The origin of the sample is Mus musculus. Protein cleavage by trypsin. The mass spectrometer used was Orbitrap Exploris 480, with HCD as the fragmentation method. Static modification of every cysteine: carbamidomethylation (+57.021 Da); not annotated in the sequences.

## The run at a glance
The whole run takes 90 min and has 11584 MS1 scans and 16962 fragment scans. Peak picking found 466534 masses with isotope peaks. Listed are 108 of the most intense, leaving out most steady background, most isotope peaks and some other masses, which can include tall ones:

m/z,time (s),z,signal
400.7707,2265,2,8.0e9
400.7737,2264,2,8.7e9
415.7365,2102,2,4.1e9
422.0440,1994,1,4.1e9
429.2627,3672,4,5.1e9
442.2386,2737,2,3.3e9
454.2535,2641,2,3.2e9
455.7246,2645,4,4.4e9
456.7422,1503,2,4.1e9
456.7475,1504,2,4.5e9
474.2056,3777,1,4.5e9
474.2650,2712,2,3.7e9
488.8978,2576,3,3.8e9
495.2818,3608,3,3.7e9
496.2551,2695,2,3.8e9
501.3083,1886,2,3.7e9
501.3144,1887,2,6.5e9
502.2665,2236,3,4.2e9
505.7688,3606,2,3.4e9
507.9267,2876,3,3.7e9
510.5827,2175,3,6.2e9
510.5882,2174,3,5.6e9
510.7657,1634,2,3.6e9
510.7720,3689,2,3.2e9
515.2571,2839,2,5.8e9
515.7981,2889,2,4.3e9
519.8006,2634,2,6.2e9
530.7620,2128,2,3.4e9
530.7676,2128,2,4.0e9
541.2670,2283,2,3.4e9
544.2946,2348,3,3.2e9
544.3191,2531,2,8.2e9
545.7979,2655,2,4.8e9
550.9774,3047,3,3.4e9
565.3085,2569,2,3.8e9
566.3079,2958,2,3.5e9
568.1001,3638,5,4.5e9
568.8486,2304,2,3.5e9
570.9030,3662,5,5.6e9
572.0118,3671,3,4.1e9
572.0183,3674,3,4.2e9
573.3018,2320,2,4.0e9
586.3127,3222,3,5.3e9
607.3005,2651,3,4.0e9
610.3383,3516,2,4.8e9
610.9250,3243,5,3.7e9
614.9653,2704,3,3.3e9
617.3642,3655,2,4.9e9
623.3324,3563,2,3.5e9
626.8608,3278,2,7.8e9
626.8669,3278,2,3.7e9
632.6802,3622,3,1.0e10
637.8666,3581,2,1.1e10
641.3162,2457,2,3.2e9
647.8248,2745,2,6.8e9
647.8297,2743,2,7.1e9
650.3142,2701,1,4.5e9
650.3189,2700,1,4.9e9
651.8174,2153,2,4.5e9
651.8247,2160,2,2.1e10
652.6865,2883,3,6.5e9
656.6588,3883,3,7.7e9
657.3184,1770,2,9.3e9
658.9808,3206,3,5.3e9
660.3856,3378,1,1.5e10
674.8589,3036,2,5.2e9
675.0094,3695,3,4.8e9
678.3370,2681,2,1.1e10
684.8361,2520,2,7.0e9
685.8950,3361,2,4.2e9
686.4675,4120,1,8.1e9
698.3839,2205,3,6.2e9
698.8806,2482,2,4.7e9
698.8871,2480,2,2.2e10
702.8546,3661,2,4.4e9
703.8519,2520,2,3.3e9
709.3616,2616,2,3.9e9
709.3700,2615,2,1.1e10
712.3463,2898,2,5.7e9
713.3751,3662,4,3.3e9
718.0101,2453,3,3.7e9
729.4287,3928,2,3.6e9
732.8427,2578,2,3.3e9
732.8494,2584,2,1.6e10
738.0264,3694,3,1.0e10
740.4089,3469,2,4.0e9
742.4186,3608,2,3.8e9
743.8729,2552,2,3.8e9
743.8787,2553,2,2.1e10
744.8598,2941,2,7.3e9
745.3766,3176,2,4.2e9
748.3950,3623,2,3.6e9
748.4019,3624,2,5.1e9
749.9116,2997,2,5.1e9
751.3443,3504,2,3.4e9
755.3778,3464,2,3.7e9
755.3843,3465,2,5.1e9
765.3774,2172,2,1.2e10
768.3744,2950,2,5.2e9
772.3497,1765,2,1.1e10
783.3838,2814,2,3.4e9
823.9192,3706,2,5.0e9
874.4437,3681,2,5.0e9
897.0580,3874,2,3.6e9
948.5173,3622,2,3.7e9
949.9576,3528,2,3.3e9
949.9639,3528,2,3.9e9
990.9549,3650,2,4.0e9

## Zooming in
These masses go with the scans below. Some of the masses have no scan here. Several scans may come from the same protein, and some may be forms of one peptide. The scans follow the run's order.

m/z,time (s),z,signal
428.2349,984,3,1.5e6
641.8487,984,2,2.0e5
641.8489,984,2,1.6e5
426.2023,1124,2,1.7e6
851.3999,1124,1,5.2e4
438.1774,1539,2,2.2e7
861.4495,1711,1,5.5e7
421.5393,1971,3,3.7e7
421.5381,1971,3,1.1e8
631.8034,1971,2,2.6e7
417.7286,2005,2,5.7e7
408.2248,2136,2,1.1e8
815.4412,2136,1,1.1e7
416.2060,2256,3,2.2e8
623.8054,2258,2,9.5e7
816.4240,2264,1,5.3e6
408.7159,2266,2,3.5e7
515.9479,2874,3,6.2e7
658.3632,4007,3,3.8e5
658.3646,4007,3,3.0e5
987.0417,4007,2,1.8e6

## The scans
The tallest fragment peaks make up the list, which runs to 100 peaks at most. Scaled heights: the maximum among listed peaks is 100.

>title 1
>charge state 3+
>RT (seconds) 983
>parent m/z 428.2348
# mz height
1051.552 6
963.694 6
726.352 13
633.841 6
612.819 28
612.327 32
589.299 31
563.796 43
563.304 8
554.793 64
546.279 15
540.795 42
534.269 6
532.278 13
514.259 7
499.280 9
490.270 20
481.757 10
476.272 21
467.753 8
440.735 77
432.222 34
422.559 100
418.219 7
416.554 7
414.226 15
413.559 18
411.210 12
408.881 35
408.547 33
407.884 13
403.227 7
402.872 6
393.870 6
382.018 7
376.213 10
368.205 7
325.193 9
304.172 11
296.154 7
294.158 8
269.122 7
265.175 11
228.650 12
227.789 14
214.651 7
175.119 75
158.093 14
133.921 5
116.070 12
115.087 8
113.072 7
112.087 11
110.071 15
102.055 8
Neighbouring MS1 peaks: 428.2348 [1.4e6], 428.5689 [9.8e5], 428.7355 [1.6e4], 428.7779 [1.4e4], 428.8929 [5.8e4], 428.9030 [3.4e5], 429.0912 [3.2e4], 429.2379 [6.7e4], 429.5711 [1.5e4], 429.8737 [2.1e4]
Best match: REK(me3)THGEVER
Est. probability: 90%
Peak labels:
Imm-E: 102.055
Imm-H: 110.071
Imm-R-NH3: 112.087
y(1)-NH3: 158.093
y(1): 175.119
b(3)²⁺: 228.650
b(2)-NH3: 269.122
b(6)²⁺: 376.213
y(3): 403.227
precursor-NH3³⁺: 422.559
b(7)-NH3²⁺: 432.222
b(7)²⁺: 440.735
b(8)-NH3²⁺: 481.757
b(8)²⁺: 490.270
y(8)²⁺: 499.280
y(4)-H2O: 514.259
y(4): 532.278
b(9)-NH3²⁺: 546.279
b(9)²⁺: 554.793
y(9)²⁺: 563.796
y(5): 589.299
y(6): 726.352

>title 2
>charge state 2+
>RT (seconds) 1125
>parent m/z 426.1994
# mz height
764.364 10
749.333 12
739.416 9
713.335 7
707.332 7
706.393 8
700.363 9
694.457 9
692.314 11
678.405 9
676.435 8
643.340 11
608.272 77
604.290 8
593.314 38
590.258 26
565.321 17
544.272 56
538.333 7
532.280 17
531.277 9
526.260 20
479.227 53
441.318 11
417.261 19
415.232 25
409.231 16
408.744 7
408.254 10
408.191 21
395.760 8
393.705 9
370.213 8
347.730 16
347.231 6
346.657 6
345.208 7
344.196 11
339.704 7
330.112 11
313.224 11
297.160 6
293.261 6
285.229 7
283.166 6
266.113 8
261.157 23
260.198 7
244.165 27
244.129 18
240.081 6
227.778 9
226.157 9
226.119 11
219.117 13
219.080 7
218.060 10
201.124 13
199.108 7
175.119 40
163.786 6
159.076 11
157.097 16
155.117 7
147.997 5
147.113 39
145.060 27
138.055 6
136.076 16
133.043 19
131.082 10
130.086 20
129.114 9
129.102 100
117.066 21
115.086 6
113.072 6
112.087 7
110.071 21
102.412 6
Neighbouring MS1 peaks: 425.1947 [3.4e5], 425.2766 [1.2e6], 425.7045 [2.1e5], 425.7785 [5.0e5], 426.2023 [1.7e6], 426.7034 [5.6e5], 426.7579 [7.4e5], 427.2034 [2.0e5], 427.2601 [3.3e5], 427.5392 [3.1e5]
Best match: SGVEAM(ox)NK
Est. probability: 99%
Peak labels:
a(2): 117.066
y(1)-H2O: 129.102
y(1)-NH3: 130.086
b(2): 145.060
y(1): 147.113
b(3)-H2O: 226.119
b(3): 244.129
y(2): 261.157
y(3): 408.191
y(4)-CH4SO: 415.232
y(4): 479.227
y(5)-CH4SO: 544.272
y(5)-H2O: 590.258
y(5): 608.272
y(6)-CH4SO: 643.340
y(7)-CH4SO: 700.363
y(6): 707.332
y(7): 764.364

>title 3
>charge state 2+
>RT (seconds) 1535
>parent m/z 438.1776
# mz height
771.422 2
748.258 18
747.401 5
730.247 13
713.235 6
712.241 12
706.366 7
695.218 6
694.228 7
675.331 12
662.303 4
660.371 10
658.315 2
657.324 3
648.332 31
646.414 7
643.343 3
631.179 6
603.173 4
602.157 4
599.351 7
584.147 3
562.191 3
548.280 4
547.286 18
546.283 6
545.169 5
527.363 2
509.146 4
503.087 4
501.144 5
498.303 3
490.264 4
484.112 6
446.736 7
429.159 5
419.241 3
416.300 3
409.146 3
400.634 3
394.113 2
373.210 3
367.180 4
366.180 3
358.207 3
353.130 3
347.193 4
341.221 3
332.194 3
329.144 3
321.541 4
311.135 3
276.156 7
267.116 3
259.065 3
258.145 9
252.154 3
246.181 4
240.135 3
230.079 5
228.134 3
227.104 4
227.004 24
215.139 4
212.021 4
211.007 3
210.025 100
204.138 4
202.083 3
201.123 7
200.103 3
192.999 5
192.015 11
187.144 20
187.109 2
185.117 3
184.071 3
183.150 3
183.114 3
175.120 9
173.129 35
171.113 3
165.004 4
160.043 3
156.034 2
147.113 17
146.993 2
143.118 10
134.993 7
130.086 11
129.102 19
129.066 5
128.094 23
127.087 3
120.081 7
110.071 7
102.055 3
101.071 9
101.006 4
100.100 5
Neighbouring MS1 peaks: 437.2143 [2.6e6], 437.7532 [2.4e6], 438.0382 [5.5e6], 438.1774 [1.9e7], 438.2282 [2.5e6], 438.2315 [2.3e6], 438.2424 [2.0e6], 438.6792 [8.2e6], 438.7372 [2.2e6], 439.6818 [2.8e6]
Best match: no reliable match

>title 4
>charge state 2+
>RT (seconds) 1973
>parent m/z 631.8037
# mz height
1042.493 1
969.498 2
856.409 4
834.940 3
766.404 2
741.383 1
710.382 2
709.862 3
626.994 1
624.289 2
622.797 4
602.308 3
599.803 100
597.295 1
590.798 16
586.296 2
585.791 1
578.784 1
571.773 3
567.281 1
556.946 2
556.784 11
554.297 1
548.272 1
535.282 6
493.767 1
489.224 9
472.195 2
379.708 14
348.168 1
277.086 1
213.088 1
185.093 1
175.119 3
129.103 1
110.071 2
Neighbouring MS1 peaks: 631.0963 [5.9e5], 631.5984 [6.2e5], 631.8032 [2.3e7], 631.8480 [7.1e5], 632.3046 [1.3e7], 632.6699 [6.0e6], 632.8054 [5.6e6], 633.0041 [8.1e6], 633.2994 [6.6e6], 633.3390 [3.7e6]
Best match: EM(ox)IDRIPCGR
Est. probability: 99%
Peak labels:
y(1): 175.119
b(2)-CH4SO: 213.088
b(2): 277.086
y(6)²⁺: 379.708
y(4)-NH3: 472.195
y(4): 489.224
y(8)²⁺: 493.767
y(9)-CH4SO²⁺: 535.282
y(9)²⁺: 567.281
b(5)-CH4SO: 597.295
precursor-CH4SO²⁺: 599.803
y(5): 602.308
precursor-H2O²⁺: 622.797
b(6)-CH4SO: 710.382
y(6)-NH3: 741.383
y(7)-NH3: 856.409
y(8)-NH3: 969.498

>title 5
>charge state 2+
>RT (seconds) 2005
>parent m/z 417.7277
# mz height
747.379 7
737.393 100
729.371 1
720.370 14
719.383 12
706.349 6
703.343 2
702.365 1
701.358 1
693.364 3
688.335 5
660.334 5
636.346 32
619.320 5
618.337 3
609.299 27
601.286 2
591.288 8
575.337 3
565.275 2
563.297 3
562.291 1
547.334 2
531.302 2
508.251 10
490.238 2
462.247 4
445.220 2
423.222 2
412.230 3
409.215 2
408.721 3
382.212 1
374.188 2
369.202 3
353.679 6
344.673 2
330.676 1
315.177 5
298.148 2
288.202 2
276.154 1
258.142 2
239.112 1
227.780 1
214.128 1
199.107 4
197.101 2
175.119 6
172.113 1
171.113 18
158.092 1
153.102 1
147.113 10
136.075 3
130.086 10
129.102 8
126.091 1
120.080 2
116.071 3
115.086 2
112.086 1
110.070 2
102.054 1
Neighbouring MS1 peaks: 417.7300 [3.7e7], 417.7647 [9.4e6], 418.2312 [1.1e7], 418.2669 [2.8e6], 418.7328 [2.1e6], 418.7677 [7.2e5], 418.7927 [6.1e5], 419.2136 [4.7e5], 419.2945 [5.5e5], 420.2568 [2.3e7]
Best match: PTGRFEK
Est. probability: 95%
Peak labels:
Imm-E: 102.054
Imm-R-NH3: 112.086
Imm-F: 120.080
y(1)-H2O: 129.102
y(1)-NH3: 130.086
y(1): 147.113
a(2): 171.113
b(2): 199.107
int. GR: 214.128
y(2)-H2O: 258.142
y(2): 276.154
int. TGR: 315.177
b(6)²⁺: 344.673
y(6)²⁺: 369.202
precursor-H2O²⁺: 408.721
precursor-NH3²⁺: 409.215
b(4): 412.230
y(3): 423.222
int. TGRF: 462.247
int. GRFE: 490.238
y(4)-NH3: 562.291
y(5)-H2O: 618.337
y(5)-NH3: 619.320
y(5): 636.346
b(6): 688.335
y(6)-H2O: 719.383
y(6)-NH3: 720.370
y(6): 737.393

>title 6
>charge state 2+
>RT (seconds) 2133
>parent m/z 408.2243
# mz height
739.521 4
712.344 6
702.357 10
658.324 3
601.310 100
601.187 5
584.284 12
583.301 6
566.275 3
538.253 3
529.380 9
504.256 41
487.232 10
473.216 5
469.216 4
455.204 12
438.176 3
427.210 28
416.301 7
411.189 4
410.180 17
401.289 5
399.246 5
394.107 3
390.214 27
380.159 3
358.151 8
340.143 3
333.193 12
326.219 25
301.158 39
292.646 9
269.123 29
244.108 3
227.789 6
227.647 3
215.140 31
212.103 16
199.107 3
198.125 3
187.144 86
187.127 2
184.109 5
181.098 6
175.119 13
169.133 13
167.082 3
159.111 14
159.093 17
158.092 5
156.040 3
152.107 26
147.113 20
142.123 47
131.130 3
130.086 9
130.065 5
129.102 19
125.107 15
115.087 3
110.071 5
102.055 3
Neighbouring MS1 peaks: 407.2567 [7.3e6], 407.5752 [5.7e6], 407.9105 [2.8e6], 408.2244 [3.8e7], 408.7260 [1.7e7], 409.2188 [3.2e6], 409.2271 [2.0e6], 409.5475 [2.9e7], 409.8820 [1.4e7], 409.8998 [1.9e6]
Best match: LTPNGWK
Est. probability: 99%
Peak labels:
y(1)-H2O: 129.102
y(1)-NH3: 130.086
y(1): 147.113
Imm-W: 159.093
int. TP-H2O: 181.098
int. PN-CO: 184.109
a(2): 187.144
int. TP: 199.107
int. PN: 212.103
b(2): 215.140
int. GW: 244.108
int. PNG: 269.123
y(5)-NH3²⁺: 292.646
y(5)²⁺: 301.158
y(2): 333.193
int. NGW: 358.151
y(3): 390.214
int. PNGW: 455.204
y(4)-NH3: 487.232
y(4): 504.256
y(5)-NH3: 584.284
y(5): 601.310
y(6): 702.357

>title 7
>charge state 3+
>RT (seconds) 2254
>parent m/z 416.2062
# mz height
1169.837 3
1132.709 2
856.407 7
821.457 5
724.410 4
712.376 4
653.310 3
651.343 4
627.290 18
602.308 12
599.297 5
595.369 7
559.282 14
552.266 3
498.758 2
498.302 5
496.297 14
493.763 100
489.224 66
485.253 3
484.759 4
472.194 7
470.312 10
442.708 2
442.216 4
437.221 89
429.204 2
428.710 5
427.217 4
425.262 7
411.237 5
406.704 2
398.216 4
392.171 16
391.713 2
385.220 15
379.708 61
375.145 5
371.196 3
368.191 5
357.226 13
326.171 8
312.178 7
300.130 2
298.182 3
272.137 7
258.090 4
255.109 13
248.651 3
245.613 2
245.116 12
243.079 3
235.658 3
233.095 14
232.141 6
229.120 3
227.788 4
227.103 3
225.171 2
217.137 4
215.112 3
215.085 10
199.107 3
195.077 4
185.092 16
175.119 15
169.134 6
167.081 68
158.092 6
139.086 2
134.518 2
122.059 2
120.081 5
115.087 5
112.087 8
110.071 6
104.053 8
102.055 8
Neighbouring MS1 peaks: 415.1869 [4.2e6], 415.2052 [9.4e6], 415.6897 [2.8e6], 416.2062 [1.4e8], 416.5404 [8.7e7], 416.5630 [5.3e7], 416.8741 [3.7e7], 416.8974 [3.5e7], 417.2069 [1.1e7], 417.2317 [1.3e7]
Against scan 4, this peptide measures about 16.00 Da lighter. Shared peaks include scan 4's y(1), y(4), y(5), y(6)²⁺ and y(8)²⁺. Shifted by that mass, divided by the ion's charge: that scan's y(9)²⁺ to 559.282.
Best match: EMIDRIPCGR
Est. probability: 99%
Peak labels:
a(1): 102.055
Imm-M: 104.053
Imm-R-NH3: 112.087
y(1)-NH3: 158.092
y(1): 175.119
y(2)-NH3: 215.112
int. ID: 229.120
y(2): 232.141
a(2): 233.095
b(2)-H2O: 243.079
y(4)²⁺: 245.116
int. PC: 258.090
int. DR: 272.137
y(6)-NH3²⁺: 371.196
y(3)-NH3: 375.145
y(6)²⁺: 379.708
int. IDR: 385.220
y(3): 392.171
y(7)-NH3²⁺: 428.710
y(7)²⁺: 437.221
y(4)-NH3: 472.194
y(8)-H2O²⁺: 484.759
y(8)-NH3²⁺: 485.253
y(4): 489.224
y(8)²⁺: 493.763
int. IDRI: 498.302
y(9)²⁺: 559.282
y(5): 602.308
b(5)-H2O: 627.290
y(7)-NH3: 856.407
Likely interfering peptide: TPVEPEVAIHR (3+, m/z 416.56): b(2) 199.107, y(2) 312.178, y(3) 425.262, b(4) 427.217, y(4) 496.297, y(5) 595.369, b(6) 653.310, y(6) 724.410

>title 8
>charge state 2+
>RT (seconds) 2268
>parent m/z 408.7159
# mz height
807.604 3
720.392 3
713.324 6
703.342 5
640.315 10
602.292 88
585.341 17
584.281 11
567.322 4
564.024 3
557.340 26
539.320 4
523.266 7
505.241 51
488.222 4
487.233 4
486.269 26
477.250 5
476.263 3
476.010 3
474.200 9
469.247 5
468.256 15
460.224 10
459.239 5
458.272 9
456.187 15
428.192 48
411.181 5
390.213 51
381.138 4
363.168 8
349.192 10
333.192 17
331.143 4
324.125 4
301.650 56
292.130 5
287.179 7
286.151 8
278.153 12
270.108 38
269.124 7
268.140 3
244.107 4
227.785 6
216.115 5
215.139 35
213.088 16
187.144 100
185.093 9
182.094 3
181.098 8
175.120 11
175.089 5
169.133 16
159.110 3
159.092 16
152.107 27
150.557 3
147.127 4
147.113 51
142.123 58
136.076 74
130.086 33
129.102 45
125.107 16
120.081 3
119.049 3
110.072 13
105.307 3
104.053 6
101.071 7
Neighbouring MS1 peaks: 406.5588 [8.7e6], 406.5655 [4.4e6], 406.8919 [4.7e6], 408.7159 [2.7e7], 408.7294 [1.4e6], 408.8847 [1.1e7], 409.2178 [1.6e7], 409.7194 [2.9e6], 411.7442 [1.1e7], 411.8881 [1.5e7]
Relative to scan 6, the neutral mass is about 0.98 Da heavier. The peaks in common include that scan's b(2), y(1), y(2) and y(3). Shifted by that mass, divided by the ion's charge: that scan's y(4) to 505.241, y(5) to 602.292, y(5)²⁺ to 301.650, y(6) to 703.342.
Best match: LTPN(deam)GWK
Est. probability: 99%
Peak labels:
y(1)-H2O: 129.102
y(1)-NH3: 130.086
y(1): 147.113
Imm-W: 159.092
int. PN(deam)-CO: 185.093
a(2): 187.144
int. PN(deam): 213.088
b(2): 215.139
int. GW-CO: 216.115
int. GW: 244.107
int. PN(deam)G: 270.108
y(5)²⁺: 301.650
y(2): 333.192
y(3): 390.213
int. PN(deam)GW: 456.187
y(4)-H2O: 487.233
y(4): 505.241
y(5): 602.292
y(6): 703.342

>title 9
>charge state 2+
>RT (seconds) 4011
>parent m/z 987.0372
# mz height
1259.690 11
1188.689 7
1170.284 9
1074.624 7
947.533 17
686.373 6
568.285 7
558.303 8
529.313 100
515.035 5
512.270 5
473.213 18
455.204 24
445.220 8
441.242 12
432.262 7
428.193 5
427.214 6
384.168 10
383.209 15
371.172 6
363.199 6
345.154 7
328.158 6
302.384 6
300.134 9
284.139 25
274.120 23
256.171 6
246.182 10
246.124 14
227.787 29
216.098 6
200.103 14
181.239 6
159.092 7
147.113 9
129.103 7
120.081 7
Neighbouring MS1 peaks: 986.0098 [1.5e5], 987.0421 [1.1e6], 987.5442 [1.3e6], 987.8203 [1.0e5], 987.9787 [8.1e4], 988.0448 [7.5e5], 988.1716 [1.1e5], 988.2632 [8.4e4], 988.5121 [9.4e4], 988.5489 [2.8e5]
Best match: SWAGAIQAQIGTFIPWVK
Est. probability: 99%
Peak labels:
Imm-F: 120.081
y(1)-H2O: 129.103
y(1): 147.113
Imm-W: 159.092
int. QA: 200.103
a(2): 246.124
y(2): 246.182
b(2): 274.120
int. PW: 284.139
b(3): 345.154
int. PWV: 383.209
b(4)-H2O: 384.168
y(3): 432.262
a(5): 445.220
b(5)-H2O: 455.204
b(5): 473.213
y(4): 529.313
b(6)-H2O: 568.285
y(8): 947.533
y(10): 1188.689

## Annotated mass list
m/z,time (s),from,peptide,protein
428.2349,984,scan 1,REK(me3)THGEVER,Vcp
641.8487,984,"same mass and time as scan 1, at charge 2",REK(me3)THGEVER,Vcp
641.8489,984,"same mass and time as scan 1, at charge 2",REK(me3)THGEVER,Vcp
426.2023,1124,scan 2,SGVEAM(ox)NK,Decr1
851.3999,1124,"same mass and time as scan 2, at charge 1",SGVEAM(ox)NK,Decr1
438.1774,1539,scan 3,unlabelled,-
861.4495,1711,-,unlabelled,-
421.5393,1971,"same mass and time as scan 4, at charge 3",EM(ox)IDRIPCGR,Decr1
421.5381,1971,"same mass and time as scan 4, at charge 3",EM(ox)IDRIPCGR,Decr1
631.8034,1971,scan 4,EM(ox)IDRIPCGR,Decr1
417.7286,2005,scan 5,PTGRFEK,Decr1
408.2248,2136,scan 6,LTPNGWK,Decr1
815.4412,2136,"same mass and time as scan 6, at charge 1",LTPNGWK,Decr1
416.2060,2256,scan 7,EMIDRIPCGR,Decr1
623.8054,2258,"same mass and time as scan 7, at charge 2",EMIDRIPCGR,Decr1
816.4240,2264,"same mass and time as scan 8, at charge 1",LTPN(deam)GWK,Decr1
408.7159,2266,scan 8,LTPN(deam)GWK,Decr1
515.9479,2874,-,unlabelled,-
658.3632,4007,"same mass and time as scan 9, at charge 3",SWAGAIQAQIGTFIPWVK,Snta1
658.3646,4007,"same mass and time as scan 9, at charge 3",SWAGAIQAQIGTFIPWVK,Snta1
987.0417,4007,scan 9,SWAGAIQAQIGTFIPWVK,Snta1

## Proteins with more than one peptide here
- Scans 2, 4, 5, 6, 7 and 8: 4 peptides of 2,4-dienoyl-CoA reductase [(3E)-enoyl-CoA-producing], mitochondrial (Decr1, Q9CQ62). These scans cover residues 156-162, 215-222 and 254-270 of its 335 residues.